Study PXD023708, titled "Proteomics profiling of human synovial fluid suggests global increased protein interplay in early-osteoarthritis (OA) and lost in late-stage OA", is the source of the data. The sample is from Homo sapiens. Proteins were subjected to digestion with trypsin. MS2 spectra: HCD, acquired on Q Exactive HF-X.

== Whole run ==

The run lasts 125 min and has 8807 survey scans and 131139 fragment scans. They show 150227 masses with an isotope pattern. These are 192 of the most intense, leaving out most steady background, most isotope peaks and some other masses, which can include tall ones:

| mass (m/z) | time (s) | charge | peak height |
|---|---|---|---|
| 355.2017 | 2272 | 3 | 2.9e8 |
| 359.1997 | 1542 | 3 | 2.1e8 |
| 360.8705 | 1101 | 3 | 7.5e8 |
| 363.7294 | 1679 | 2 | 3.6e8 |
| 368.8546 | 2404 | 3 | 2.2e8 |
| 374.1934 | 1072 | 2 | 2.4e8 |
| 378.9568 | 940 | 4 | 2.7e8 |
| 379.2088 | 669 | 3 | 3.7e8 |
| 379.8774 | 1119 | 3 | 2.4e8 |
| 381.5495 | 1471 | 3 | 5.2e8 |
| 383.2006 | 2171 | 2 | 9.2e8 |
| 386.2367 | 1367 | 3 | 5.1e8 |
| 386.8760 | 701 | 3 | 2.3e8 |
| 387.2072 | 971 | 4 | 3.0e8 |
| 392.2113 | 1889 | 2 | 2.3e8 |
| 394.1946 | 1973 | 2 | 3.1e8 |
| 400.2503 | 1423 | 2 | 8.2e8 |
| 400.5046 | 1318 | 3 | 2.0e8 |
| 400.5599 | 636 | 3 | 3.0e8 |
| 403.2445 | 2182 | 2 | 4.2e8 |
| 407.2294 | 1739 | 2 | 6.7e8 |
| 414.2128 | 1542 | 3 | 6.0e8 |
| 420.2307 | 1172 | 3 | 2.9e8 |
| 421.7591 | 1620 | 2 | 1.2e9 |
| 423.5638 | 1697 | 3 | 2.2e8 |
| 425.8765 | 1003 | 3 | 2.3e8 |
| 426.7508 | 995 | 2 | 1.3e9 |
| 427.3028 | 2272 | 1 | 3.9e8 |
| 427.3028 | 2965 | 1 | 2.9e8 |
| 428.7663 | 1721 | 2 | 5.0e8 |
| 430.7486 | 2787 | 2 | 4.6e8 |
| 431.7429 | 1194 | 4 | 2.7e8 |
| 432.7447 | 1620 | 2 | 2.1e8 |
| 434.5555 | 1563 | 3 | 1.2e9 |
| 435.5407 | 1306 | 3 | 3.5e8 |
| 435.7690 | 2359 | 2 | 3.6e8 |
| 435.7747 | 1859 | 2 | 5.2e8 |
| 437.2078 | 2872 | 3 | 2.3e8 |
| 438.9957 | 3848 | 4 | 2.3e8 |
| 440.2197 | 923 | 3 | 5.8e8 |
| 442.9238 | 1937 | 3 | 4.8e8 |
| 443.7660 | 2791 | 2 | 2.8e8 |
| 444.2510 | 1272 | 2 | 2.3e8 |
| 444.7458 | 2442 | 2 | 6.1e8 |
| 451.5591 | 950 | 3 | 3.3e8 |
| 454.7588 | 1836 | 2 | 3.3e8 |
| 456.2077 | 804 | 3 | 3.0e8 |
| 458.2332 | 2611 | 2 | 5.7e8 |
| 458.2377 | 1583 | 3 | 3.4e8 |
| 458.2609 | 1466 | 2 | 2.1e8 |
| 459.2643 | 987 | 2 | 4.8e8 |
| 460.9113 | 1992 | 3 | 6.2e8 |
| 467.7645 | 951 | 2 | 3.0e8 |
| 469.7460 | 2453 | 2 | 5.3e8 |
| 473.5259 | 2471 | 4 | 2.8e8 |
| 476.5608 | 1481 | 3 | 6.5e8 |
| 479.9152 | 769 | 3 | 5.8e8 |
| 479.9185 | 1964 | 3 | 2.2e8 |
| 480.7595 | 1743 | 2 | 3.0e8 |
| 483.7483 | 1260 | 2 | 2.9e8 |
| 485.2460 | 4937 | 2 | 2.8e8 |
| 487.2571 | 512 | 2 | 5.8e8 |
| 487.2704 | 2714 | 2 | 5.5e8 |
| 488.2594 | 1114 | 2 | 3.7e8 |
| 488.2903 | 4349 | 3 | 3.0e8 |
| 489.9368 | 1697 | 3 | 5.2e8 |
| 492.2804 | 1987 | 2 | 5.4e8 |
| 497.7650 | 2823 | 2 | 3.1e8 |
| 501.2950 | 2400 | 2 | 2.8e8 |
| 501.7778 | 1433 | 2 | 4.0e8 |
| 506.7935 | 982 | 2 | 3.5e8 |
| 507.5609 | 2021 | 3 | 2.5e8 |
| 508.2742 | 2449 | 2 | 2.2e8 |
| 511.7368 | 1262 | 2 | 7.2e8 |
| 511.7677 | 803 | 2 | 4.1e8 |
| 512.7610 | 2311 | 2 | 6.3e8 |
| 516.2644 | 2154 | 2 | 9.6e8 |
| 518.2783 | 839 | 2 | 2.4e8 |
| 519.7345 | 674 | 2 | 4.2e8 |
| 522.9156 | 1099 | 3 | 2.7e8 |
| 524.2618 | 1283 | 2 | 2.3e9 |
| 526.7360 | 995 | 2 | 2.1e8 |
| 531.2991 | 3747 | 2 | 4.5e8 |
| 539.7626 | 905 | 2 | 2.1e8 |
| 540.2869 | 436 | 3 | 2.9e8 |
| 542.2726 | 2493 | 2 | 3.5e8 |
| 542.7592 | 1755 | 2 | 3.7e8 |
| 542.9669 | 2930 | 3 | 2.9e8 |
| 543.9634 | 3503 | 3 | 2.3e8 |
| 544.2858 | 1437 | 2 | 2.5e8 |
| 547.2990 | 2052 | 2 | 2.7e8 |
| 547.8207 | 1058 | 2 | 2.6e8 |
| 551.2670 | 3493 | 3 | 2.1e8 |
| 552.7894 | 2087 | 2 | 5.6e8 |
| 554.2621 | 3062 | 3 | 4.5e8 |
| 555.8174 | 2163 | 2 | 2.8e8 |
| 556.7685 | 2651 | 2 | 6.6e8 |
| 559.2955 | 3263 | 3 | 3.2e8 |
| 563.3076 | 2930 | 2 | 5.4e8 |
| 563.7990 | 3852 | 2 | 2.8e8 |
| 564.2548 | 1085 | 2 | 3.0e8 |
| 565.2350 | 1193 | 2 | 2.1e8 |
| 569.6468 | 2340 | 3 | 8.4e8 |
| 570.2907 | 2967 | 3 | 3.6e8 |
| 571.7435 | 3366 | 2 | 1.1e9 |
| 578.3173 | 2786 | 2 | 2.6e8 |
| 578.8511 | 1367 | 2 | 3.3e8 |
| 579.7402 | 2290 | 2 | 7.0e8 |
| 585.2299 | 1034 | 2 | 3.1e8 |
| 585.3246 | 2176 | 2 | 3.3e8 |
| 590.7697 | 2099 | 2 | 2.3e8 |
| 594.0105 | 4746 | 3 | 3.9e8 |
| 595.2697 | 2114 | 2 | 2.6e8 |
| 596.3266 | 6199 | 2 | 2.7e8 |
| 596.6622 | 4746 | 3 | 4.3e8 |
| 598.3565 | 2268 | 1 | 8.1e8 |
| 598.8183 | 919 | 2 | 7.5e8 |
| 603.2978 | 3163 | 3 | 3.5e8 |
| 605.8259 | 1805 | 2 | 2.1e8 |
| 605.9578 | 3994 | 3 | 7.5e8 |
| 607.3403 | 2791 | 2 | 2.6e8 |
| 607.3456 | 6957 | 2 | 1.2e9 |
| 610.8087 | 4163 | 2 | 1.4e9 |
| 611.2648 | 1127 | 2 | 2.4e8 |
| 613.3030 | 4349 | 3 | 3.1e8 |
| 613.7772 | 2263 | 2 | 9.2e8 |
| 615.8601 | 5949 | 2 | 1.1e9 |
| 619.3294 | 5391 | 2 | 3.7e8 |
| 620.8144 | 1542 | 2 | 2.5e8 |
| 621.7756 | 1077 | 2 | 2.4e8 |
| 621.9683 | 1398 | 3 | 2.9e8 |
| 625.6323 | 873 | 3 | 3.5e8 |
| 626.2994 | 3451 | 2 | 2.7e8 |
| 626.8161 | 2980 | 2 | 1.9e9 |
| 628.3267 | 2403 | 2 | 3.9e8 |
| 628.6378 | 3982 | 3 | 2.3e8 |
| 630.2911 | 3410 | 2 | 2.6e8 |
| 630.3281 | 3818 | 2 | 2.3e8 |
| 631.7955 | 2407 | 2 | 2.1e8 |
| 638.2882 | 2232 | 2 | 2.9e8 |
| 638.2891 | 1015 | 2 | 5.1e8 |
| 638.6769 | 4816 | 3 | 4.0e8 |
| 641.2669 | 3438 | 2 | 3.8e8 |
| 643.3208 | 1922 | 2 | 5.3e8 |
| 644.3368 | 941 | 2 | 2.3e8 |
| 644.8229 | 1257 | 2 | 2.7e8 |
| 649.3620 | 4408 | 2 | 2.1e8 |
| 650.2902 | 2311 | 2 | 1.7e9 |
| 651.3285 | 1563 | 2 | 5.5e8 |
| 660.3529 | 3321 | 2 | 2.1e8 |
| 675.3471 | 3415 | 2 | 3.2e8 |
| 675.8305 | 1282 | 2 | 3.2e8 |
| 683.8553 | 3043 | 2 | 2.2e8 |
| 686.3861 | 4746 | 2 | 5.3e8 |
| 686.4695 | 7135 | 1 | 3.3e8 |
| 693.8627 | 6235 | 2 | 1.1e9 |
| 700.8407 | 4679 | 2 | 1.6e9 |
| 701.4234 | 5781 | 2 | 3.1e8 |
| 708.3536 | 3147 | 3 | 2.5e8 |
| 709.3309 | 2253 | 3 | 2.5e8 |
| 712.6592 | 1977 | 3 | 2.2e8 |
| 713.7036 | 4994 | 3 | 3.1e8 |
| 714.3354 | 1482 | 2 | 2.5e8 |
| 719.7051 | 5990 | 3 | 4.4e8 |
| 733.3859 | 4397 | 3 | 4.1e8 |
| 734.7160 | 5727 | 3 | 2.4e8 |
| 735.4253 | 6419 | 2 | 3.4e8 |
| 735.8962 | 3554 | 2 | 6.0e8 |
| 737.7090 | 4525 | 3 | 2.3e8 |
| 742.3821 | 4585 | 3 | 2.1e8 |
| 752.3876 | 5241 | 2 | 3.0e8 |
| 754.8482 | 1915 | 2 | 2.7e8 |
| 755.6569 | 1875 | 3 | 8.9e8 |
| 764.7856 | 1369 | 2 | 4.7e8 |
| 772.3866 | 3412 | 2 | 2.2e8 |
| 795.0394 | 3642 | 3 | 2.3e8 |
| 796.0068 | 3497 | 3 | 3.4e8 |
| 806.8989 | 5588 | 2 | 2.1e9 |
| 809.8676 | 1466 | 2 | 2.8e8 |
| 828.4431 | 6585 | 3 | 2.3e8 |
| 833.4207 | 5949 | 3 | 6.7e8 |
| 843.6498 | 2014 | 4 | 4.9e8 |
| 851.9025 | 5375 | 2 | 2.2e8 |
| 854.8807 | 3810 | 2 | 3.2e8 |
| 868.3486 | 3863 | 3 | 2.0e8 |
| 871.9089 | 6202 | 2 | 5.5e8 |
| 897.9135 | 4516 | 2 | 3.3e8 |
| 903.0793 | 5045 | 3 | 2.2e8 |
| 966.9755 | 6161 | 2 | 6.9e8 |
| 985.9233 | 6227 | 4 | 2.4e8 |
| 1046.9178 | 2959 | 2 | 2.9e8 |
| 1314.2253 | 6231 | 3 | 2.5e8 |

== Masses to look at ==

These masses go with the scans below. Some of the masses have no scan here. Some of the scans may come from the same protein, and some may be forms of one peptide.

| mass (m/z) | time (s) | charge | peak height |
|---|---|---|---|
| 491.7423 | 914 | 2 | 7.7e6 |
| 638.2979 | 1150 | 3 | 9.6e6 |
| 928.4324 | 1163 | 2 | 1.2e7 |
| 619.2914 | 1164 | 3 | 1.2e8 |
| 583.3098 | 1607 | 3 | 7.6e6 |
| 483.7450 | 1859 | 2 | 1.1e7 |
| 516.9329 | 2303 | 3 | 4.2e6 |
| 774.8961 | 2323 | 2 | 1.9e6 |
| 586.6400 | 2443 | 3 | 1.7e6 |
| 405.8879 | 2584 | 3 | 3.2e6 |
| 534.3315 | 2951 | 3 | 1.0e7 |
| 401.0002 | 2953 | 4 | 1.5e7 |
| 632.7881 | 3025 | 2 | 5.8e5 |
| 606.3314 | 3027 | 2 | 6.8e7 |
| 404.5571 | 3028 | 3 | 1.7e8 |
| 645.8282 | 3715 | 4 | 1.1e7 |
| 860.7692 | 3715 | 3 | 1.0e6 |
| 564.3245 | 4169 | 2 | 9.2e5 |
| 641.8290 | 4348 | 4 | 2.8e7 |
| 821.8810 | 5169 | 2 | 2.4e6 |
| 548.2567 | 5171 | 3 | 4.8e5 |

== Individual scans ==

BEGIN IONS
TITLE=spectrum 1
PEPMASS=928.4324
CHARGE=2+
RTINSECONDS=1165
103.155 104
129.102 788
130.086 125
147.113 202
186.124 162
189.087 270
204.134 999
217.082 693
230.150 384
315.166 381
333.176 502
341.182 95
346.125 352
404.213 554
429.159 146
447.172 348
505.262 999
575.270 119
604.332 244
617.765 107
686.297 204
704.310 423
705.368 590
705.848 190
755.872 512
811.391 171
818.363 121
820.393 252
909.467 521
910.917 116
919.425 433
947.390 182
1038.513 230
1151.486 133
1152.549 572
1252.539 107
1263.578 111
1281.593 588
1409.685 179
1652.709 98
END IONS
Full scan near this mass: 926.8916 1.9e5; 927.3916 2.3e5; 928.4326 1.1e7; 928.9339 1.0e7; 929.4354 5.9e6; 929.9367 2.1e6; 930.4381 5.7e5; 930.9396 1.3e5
Identified fragments: 147.113 -> y1 +K | 204.134 -> y2 +G | 333.176 -> y3 +E | 404.213 -> y4 +A | 505.262 -> y5 +T | 604.332 -> y6 +V | 909.467 -> y9 +GFT | 1038.513 -> y10 +E | 1152.549 -> y11 +N | 1281.593 -> y12 +E | 1409.685 -> y13 +K | 755.872 -> y14^2 +T | 820.393 -> y15^2 +E | 217.082 -> b2 +SE | 346.125 -> b3 +E | 447.172 -> b4 +T | 575.270 -> b5 +K | 704.310 -> b6 +E | 947.390 -> b8 +NE | 1151.486 -> b10 +GF | 1252.539 -> b11 +T | 129.102 -> y1-H2O | 130.086 -> y1-NH3 | 186.124 -> y2-H2O | 315.166 -> y3-H2O | 1263.578 -> y12-H2O | 811.391 -> y15-H2O^2 | 429.159 -> b4-H2O | 686.297 -> b6-H2O | 617.765 -> b11-H2O^2 | 189.087 -> a2 | 919.425 -> precursor-H2O^2 | 230.150 -> int. TK
Candidate peptides:
  SEETKENEGFTVTAEGK [99%]
From: Complement C3 (C3, P01024)

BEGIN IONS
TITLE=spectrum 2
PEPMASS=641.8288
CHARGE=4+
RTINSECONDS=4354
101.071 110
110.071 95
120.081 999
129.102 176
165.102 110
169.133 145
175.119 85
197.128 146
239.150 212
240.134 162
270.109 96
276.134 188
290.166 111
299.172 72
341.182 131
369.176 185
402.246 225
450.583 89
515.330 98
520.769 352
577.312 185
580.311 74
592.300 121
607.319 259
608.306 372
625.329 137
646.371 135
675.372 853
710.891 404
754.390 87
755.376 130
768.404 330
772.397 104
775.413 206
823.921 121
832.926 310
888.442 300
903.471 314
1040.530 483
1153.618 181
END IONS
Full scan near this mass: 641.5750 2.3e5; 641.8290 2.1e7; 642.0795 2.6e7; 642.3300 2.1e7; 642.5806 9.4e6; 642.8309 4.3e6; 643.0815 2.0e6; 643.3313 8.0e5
Identified fragments: 175.119 -> y1 +R | 402.246 -> y4 +GGL | 515.330 -> y5 +I | 646.371 -> y6 +M | 775.413 -> y7 +E | 903.471 -> y8 +Q | 1040.530 -> y9 +H | 520.769 -> y9^2 | 1153.618 -> y10 +I | 577.312 -> y10^2 | 675.372 -> y12^2 +PV | 450.583 -> y12^3 | 710.891 -> y13^2 +A | 768.404 -> y14^2 +D | 832.926 -> y15^2 +E | 625.329 -> b6 | 772.397 -> b7 +F | 823.921 -> y15-H2O^2 | 888.442 -> y16-NH3^2 | 239.150 -> b2-H2O | 240.134 -> b2-NH3 | 120.081 -> b2-H2O^2 | 607.319 -> b6-H2O | 608.306 -> b6-NH3 | 754.390 -> b7-H2O | 755.376 -> b7-NH3 | 101.071 -> a1 | 169.133 -> int. PV-CO | 197.128 -> int. PV | 270.109 -> int. PDG | 276.134 -> int. FQ | 341.182 -> int. KPD | 369.176 -> int. PDGV | 110.071 -> H immonium
Candidate peptides:
  QKPDGVFQEDAPVIHQEMIGGLR [99%]
From: Complement C3 (C3, P01024)

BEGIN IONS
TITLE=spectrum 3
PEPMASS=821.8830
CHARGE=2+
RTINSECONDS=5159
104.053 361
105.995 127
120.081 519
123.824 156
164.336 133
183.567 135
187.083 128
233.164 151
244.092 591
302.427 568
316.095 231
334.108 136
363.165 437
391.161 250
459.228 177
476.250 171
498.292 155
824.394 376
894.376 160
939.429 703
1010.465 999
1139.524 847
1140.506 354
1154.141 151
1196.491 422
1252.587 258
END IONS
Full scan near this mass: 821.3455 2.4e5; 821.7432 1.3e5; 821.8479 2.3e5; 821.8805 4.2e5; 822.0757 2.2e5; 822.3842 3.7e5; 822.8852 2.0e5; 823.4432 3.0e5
Identified fragments: 824.394 -> y6 | 939.429 -> y7 +N[Deamidated] | 1010.465 -> y8 +A | 1139.524 -> y9 +E | 1252.587 -> y10 +L | 244.092 -> b3 +AGD | 391.161 -> b4 +F | 363.165 -> a4 | 104.053 -> M immonium | 120.081 -> F immonium
Candidate peptides:
  AGDFLEAN[Deamidated]YMNLQR [85%]
  other [15%]
From: Complement C3 (C3, P01024)

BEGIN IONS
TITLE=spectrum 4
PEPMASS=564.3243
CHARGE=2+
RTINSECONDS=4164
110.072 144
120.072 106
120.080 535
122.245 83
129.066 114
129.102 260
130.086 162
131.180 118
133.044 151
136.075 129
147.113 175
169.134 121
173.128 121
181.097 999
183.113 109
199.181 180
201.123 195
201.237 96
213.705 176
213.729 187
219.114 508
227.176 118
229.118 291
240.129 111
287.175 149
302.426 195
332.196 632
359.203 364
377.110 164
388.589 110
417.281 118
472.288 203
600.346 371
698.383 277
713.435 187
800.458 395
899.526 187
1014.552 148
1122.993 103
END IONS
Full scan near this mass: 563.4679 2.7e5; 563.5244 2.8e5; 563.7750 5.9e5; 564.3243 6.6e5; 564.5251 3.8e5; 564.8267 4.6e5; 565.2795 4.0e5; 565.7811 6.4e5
Identified fragments: 359.203 -> y3 +PSR | 472.288 -> y4 +L | 600.346 -> y5 +Q | 713.435 -> y6 +I | 800.458 -> y7 +S | 899.526 -> y8 +V | 1014.552 -> y9 +D | 229.118 -> b2 +LD | 201.123 -> a2
Candidate peptides:
  LDVSIQLPSR [50%]
  LDVSLQLPSR [50%]
From: Complement C3 (C3, P01024)

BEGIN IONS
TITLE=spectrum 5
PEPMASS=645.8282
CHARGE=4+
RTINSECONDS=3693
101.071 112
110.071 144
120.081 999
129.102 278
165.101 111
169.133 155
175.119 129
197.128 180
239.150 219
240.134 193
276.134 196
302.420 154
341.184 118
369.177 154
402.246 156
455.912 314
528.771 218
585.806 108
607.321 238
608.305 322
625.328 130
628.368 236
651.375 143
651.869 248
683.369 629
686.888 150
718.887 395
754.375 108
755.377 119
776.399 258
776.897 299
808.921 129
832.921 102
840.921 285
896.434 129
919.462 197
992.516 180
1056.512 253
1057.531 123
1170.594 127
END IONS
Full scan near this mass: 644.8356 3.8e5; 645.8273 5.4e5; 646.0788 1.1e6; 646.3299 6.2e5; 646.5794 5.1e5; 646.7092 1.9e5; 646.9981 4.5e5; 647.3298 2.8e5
Compared with scan 2, this peptide measures about 16.00 Da heavier. Shared peaks include that scan's b6, y1 and y4. Shifted by that mass, divided by the ion's charge: that scan's y8 to 919.462, y9 to 1056.512, y9^2 to 528.771, y12^2 to 683.369, y12^3 to 455.912.
Identified fragments: 175.119 -> y1 +R | 402.246 -> y4 +GGL | 919.462 -> y8 | 1056.512 -> y9 +H | 528.771 -> y9^2 | 683.369 -> y12^2 +PVI | 455.912 -> y12^3 | 718.887 -> y13^2 +A | 776.399 -> y14^2 +D | 840.921 -> y15^2 +E | 625.328 -> b6 | 686.888 -> y13-CH4SO^2 | 808.921 -> y15-CH4SO^2 | 896.434 -> y16-NH3^2 | 239.150 -> b2-H2O | 240.134 -> b2-NH3 | 120.081 -> b2-H2O^2 | 607.321 -> b6-H2O | 608.305 -> b6-NH3 | 754.375 -> b7-H2O | 755.377 -> b7-NH3 | 101.071 -> a1 | 169.133 -> int. PV-CO | 197.128 -> int. PV | 276.134 -> int. FQ | 341.184 -> int. KPD | 369.177 -> int. PDGV | 110.071 -> H immonium | 776.897 -> y14^2 M+1
Candidate peptides:
  QKPDGVFQEDAPVIHQEM[Oxidation]IGGLR [90%]
From: Complement C3 (C3, P01024)

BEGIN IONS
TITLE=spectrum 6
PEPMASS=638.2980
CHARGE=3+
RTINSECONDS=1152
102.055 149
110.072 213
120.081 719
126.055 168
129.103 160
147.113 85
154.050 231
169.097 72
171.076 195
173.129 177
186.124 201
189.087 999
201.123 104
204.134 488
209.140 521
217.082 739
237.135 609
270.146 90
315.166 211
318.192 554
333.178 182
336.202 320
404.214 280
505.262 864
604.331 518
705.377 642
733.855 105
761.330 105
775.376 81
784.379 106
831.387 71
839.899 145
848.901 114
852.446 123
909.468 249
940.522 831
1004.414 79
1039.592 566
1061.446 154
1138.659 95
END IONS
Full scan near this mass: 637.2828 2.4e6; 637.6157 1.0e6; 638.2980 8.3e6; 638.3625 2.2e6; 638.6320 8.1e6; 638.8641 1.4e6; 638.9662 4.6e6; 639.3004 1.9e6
Compared with scan 1, this peptide measures about 57.02 Da heavier. Recurring here: scan 1's b2, y1, y2, y3, y4, y5, y6 and y9. Shifted by that mass, divided by the ion's charge: that scan's b6 to 761.330, b8 to 1004.414, y14^2 to 784.379, y15^2 to 848.901.
Identified fragments: 147.113 -> y1 +K | 204.134 -> y2 +G | 333.178 -> y3 +E | 404.214 -> y4 +A | 505.262 -> y5 +T | 604.331 -> y6 +V | 705.377 -> y7 +T | 852.446 -> y8 +F | 909.468 -> y9 +G | 733.855 -> y13^2 | 784.379 -> y14^2 +T | 848.901 -> y15^2 +E | 217.082 -> b2 +SE | 761.330 -> b6 | 1004.414 -> b8 +NE | 1061.446 -> b9 +G | 129.103 -> y1-H2O | 186.124 -> y2-H2O | 315.166 -> y3-H2O | 775.376 -> y14-H2O^2 | 839.899 -> y15-H2O^2 | 189.087 -> a2 | 173.129 -> int. TV-CO | 201.123 -> int. TV | 102.055 -> E immonium | 120.081 -> F immonium
Candidate peptides:
  SEETK[Carbamidomethyl]ENEGFTVTAEGK [65%]
  SEETKE[Carbamidomethyl]NEGFTVTAEGK [5%]
  other [30%]
From: Complement C3 (C3, P01024), if the peptide is right

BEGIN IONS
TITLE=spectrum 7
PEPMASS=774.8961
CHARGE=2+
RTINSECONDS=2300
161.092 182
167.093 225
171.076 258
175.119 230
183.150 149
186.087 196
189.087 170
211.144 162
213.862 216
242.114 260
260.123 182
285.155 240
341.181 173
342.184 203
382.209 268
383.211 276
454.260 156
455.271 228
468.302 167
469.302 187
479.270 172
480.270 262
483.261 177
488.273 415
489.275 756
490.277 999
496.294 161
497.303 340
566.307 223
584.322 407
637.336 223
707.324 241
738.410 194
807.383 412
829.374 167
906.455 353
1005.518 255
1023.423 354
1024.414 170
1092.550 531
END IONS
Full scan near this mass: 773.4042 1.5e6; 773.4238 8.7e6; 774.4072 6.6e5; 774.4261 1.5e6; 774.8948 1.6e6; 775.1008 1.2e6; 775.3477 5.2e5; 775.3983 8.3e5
Identified fragments: 807.383 -> y6 | 906.455 -> y7 +V | 1005.518 -> y8 +V | 1092.550 -> y9 +S | 186.087 -> b2 +GQ
Candidate peptides:
  GQGTLSVVTMYH[Carbamidomethyl]AK [30%]
  GQGTLSVVTM[Carbamidomethyl]YHAK [5%]
  other [65%]
From: Complement C3 (C3, P01024), if the peptide is right

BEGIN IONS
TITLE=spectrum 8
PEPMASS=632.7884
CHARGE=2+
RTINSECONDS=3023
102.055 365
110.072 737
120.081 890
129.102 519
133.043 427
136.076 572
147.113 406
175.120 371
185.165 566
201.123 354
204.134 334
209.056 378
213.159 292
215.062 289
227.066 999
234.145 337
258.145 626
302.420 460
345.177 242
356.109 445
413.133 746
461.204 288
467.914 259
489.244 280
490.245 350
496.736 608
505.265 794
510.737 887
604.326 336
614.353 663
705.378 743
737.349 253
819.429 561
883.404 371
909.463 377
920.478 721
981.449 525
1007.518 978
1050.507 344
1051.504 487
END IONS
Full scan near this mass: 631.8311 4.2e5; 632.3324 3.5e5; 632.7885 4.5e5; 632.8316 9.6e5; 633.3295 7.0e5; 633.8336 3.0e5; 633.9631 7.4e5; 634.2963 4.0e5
Relative to scan 1, this peptide measures about 591.29 Da lighter. The peaks in common include scan 1's y1, y2, y5, y6 and y9. Moved by the same mass: scan 1's b8 to 356.109 (b3 here).
Identified fragments: 147.113 -> y1 +K | 204.134 -> y2 +G | 505.265 -> y5 +TAE | 604.326 -> y6 +V | 705.378 -> y7 +T | 909.463 -> y9 +GF | 227.066 -> b2 +EN[Ammonia-loss] | 356.109 -> b3 +E | 413.133 -> b4 +G | 129.102 -> y1-H2O | 209.056 -> b2-H2O | 102.055 -> a1 | 120.081 -> F immonium
Candidate peptides:
  EN[Ammonia-loss]EGFTVTAEGK [75%]
  other [25%]
From: Complement C3 (C3, P01024), if the peptide is right

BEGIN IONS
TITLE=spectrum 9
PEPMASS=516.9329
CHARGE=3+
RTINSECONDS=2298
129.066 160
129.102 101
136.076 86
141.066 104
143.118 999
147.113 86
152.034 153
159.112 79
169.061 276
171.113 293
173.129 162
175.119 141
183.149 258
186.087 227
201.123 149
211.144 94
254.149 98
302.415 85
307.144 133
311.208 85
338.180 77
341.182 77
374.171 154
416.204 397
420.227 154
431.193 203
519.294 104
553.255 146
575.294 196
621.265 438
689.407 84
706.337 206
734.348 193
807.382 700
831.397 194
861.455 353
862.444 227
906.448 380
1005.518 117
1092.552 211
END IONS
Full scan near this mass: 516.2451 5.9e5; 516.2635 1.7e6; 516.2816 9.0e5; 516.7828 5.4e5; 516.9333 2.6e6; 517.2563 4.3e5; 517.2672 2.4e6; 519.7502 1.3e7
Identified fragments: 147.113 -> y1 +K | 575.294 -> y4 +YH[Carbamidomethyl]A | 706.337 -> y5 +M | 807.382 -> y6 +T | 906.448 -> y7 +V | 1005.518 -> y8 +V | 1092.552 -> y9 +S | 186.087 -> b2 +GQ | 129.102 -> y1-H2O | 201.123 -> y2-NH3 | 169.061 -> b2-NH3 | 136.076 -> Y immonium
Candidate peptides:
  GQGTLSVVTMYH[Carbamidomethyl]AK [70%]
  other [30%]
From: Complement C3 (C3, P01024), if the peptide is right

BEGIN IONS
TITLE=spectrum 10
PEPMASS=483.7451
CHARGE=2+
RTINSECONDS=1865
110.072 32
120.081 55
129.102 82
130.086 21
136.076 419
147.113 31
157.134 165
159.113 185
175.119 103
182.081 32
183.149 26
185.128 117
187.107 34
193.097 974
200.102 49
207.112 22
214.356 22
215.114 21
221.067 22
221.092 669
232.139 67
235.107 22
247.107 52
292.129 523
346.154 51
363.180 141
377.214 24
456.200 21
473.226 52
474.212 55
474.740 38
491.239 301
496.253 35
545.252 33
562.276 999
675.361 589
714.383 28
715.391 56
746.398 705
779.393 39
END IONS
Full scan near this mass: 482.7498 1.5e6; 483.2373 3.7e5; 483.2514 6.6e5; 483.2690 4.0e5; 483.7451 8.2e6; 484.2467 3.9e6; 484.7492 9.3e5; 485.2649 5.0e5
Identified fragments: 175.119 -> y1 +R | 232.139 -> y2 +G | 363.180 -> y3 +M | 491.239 -> y4 +Q | 562.276 -> y5 +A | 675.361 -> y6 +L | 746.398 -> y7 +A | 221.092 -> b2 +GY | 292.129 -> b3 +A | 215.114 -> y2-NH3 | 346.154 -> y3-NH3 | 473.226 -> y4-H2O | 474.212 -> y4-NH3 | 545.252 -> y5-NH3 | 193.097 -> a2 | 474.740 -> precursor-H2O^2 | 157.134 -> int. AL-CO | 185.128 -> int. AL | 200.102 -> int. AQ | 207.112 -> int. YA-CO | 235.107 -> int. YA | 136.076 -> Y immonium
Candidate peptides:
  GYALAQMGR [99%]
From: Complement C3 (C3, P01024)

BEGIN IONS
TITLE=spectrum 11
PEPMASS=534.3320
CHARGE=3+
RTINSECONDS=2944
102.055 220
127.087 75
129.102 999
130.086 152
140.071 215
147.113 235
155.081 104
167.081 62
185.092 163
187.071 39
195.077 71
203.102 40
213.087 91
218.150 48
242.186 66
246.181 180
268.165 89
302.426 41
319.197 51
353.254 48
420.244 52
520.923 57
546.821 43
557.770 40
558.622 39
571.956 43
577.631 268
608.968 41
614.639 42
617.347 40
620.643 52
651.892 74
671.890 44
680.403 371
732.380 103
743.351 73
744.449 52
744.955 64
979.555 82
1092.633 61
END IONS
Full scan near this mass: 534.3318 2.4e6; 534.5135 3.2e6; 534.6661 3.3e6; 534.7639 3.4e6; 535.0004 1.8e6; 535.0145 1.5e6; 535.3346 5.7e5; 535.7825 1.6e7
Identified fragments: 147.113 -> y1 +K | 218.150 -> y2 +A | 319.197 -> y3 +T | 420.244 -> y4 +T | 680.403 -> y6 +FL | 979.555 -> y8 +NK[Carbamidomethyl] | 1092.633 -> y9 +L | 546.821 -> y9^2 | 651.892 -> y11^2 +PL | 744.449 -> y13^2 +KG | 242.186 -> b2 +LK | 129.102 -> y1-H2O | 130.086 -> y1-NH3 | 671.890 -> y12-NH3^2 | 268.165 -> int. GPL | 744.955 -> y13^2 M+1
Candidate peptides:
  LKGPLLNK[Carbamidomethyl]FLTTAK [60%]
  other [40%]
From: Complement C3 (C3, P01024), if the peptide is right

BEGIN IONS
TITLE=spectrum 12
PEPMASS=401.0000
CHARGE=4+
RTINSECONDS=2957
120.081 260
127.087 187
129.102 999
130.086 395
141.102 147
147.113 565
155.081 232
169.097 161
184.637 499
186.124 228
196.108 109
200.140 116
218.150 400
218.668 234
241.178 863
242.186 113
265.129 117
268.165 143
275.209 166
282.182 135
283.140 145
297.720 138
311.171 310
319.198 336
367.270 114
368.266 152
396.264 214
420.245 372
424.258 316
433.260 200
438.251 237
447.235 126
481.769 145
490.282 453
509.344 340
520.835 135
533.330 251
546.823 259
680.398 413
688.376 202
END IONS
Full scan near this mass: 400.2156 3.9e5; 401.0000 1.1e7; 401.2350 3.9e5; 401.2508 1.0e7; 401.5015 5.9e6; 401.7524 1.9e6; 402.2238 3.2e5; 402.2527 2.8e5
Identified fragments: 147.113 -> y1 +K | 218.150 -> y2 +A | 319.198 -> y3 +T | 420.245 -> y4 +T | 533.330 -> y5 +L | 680.398 -> y6 +F | 433.260 -> y7^2 +K[Carbamidomethyl] | 490.282 -> y8^2 +N | 546.823 -> y9^2 +L | 242.186 -> b2 +LK | 396.264 -> b4 +GP | 509.344 -> b5 +L | 129.102 -> y1-H2O | 130.086 -> y1-NH3 | 200.140 -> y2-H2O | 424.258 -> y7-H2O^2 | 481.769 -> y8-NH3^2 | 282.182 -> b3-NH3 | 141.102 -> b3-H2O^2 | 368.266 -> a4 | 127.087 -> int. GP-CO | 155.081 -> int. GP | 186.124 -> int. KG | 268.165 -> int. GPL | 447.235 -> int. NK[Carbamidomethyl]F | 120.081 -> F immonium
Candidate peptides:
  LKGPLLNK[Carbamidomethyl]FLTTAK [75%]
  other [25%]
From: Complement C3 (C3, P01024), if the peptide is right

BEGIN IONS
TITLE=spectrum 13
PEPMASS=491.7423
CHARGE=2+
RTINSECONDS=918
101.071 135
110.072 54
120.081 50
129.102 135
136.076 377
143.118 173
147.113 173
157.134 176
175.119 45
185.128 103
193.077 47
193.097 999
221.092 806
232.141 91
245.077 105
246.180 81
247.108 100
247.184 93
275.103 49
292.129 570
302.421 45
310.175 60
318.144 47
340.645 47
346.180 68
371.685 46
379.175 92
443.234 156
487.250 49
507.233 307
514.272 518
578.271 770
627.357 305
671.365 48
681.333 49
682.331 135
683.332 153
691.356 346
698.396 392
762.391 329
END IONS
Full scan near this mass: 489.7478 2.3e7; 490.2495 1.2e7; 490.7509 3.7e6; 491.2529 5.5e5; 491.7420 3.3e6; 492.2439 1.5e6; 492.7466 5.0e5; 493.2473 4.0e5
Against scan 10, this peptide measures about 15.99 Da heavier. The peaks in common include scan 10's b2, b3, y1 and y2. Moved by the same mass: scan 10's y3 to 379.175, y4 to 507.233, y5 to 578.271, y6 to 691.356, y7 to 762.391.
Identified fragments: 175.119 -> y1 +R | 232.141 -> y2 +G | 379.175 -> y3 +M[Oxidation] | 507.233 -> y4 +Q | 578.271 -> y5 +A | 691.356 -> y6 +L | 346.180 -> y6^2 | 762.391 -> y7 +A | 221.092 -> b2 +GY | 292.129 -> b3 +A | 443.234 -> y4-CH4SO | 514.272 -> y5-CH4SO | 627.357 -> y6-CH4SO | 698.396 -> y7-CH4SO | 193.097 -> a2 | 157.134 -> int. AL-CO | 185.128 -> int. AL | 101.071 -> Q immonium | 136.076 -> Y immonium
Candidate peptides:
  GYALAQM[Oxidation]GR [99%]
From: Complement C3 (C3, P01024)

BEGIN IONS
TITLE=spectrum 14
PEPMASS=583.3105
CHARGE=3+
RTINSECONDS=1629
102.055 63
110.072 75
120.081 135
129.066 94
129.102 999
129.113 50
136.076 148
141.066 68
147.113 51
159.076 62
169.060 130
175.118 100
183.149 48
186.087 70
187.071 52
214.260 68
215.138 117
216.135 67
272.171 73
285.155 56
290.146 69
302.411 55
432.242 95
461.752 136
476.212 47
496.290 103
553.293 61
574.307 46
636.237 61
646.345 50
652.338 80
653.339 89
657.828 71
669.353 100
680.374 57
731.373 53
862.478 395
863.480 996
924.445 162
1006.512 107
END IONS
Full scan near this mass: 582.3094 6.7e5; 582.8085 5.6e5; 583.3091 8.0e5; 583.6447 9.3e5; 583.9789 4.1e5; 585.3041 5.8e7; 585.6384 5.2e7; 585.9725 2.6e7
Identified fragments: 147.113 -> y1 +K | 1006.512 -> y8 | 553.293 -> y9^2 +V | 646.345 -> y11^2 +SV | 186.087 -> b2 +GQ | 129.102 -> y1-H2O | 169.060 -> b2-NH3 | 110.072 -> H immonium | 136.076 -> Y immonium
Candidate peptides:
  GQGTLSVVTMYHAK[Carbamidomethyl]AK [20%]
  GQGTLSVVTMYH[Carbamidomethyl]AKAK [15%]
  GQGTLSVVTM[Carbamidomethyl]YHAKAK [5%]
  other [60%]
From: Complement C3 (C3, P01024), if the peptide is right

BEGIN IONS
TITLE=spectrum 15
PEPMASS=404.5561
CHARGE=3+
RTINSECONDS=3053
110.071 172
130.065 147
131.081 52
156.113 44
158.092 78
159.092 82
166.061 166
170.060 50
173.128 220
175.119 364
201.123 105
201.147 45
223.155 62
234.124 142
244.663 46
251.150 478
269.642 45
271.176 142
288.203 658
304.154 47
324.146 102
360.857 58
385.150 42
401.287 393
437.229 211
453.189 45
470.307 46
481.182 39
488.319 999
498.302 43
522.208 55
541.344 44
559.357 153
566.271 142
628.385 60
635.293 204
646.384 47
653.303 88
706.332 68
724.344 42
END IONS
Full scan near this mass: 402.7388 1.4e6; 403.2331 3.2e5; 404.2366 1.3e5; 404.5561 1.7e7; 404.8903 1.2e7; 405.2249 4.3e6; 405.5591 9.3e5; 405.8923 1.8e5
Identified fragments: 175.119 -> y1 +R | 288.203 -> y2 +L | 401.287 -> y3 +L | 201.147 -> y3^2 | 488.319 -> y4 +S | 244.663 -> y4^2 | 559.357 -> y5 +A | 646.384 -> y6 +S | 251.150 -> b2 +IH | 437.229 -> b3 +W | 566.271 -> b4 +E | 653.303 -> b5 +S | 724.344 -> b6 +A | 158.092 -> y1-NH3 | 271.176 -> y2-NH3 | 470.307 -> y4-H2O | 541.344 -> y5-H2O | 635.293 -> b5-H2O | 706.332 -> b6-H2O | 223.155 -> a2 | 173.128 -> int. SL-CO | 201.123 -> int. SL | 324.146 -> int. HW | 453.189 -> int. HWE | 110.071 -> H immonium | 159.092 -> W immonium
Candidate peptides:
  IHWESASLLR [99%]
From: Complement C3 (C3, P01024)

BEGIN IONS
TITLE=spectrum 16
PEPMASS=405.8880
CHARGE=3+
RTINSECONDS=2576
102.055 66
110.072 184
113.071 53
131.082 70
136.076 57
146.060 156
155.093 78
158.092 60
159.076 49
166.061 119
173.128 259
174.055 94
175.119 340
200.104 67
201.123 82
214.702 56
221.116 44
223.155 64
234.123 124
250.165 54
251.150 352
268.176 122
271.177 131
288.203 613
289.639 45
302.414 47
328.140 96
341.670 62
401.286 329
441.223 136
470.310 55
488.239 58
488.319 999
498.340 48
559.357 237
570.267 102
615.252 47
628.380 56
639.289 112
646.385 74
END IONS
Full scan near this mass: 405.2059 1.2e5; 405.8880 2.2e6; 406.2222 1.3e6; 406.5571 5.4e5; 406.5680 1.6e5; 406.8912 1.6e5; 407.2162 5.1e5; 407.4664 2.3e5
Against scan 15, this peptide measures about 4.00 Da heavier. Shared peaks include that scan's b2, y1, y2, y3, y4, y5 and y6. Shifted by that mass: scan 15's b3 to 441.223, b4 to 570.267.
Identified fragments: 175.119 -> y1 +R | 288.203 -> y2 +L | 401.286 -> y3 +L | 488.319 -> y4 +S | 559.357 -> y5 +A | 646.385 -> y6 +S | 251.150 -> b2 +IH | 441.223 -> b3 +W[Trp->Kynurenin] | 221.116 -> b3^2 | 570.267 -> b4 +E | 158.092 -> y1-NH3 | 271.177 -> y2-NH3 | 470.310 -> y4-H2O | 628.380 -> y6-H2O | 639.289 -> b5-H2O | 223.155 -> a2 | 131.082 -> int. SA-CO | 159.076 -> int. SA | 173.128 -> int. SL-CO | 201.123 -> int. SL | 328.140 -> int. HW[Trp->Kynurenin] | 102.055 -> E immonium | 110.072 -> H immonium
Candidate peptides:
  IHW[Trp->Kynurenin]ESASLLR [90%]
From: Complement C3 (C3, P01024)

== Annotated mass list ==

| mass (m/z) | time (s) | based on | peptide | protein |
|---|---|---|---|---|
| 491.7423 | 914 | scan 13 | GYALAQM[Oxidation]GR | C3 |
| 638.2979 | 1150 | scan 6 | SEETK[Carbamidomethyl]ENEGFTVTAEGK (uncertain) | C3, if the peptide is right |
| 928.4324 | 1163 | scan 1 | SEETKENEGFTVTAEGK | C3 |
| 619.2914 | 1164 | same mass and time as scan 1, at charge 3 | SEETKENEGFTVTAEGK | C3 |
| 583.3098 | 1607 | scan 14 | GQGTLSVVTMYHAK[Carbamidomethyl]AK (only a guess) | C3, if the peptide is right |
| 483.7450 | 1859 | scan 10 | GYALAQMGR | C3 |
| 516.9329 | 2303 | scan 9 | GQGTLSVVTMYH[Carbamidomethyl]AK (uncertain) | C3, if the peptide is right |
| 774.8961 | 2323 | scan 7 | GQGTLSVVTMYH[Carbamidomethyl]AK (only a guess) | C3, if the peptide is right |
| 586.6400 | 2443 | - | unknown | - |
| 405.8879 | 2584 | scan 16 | IHW[Trp->Kynurenin]ESASLLR | C3 |
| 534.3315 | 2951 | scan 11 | LKGPLLNK[Carbamidomethyl]FLTTAK (uncertain) | C3, if the peptide is right |
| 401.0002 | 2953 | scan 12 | LKGPLLNK[Carbamidomethyl]FLTTAK (uncertain) | C3, if the peptide is right |
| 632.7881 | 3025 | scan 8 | EN[Ammonia-loss]EGFTVTAEGK (uncertain) | C3, if the peptide is right |
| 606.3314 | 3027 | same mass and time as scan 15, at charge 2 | IHWESASLLR | C3 |
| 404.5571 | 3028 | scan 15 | IHWESASLLR | C3 |
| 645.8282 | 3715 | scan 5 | QKPDGVFQEDAPVIHQEM[Oxidation]IGGLR | C3 |
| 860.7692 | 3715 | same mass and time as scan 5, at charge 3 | QKPDGVFQEDAPVIHQEM[Oxidation]IGGLR | C3 |
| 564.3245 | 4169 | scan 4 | LDVSIQLPSR (I or L uncertain) | C3 |
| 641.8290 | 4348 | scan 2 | QKPDGVFQEDAPVIHQEMIGGLR | C3 |
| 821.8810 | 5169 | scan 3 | AGDFLEAN[Deamidated]YMNLQR | C3 |
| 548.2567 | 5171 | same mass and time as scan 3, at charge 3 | AGDFLEAN[Deamidated]YMNLQR | C3 |

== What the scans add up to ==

- Scans 1, 2, 3, 4, 5, 10, 13, 15 and 16: 6 peptides of Complement C3 (C3, P01024). These scans cover residues 1112-1134, 1172-1185, 1193-1201, 1294-1303 and 1311-1337 of its 1663 residues. Scans 6, 7, 8, 9, 11, 12 and 14 may belong here too.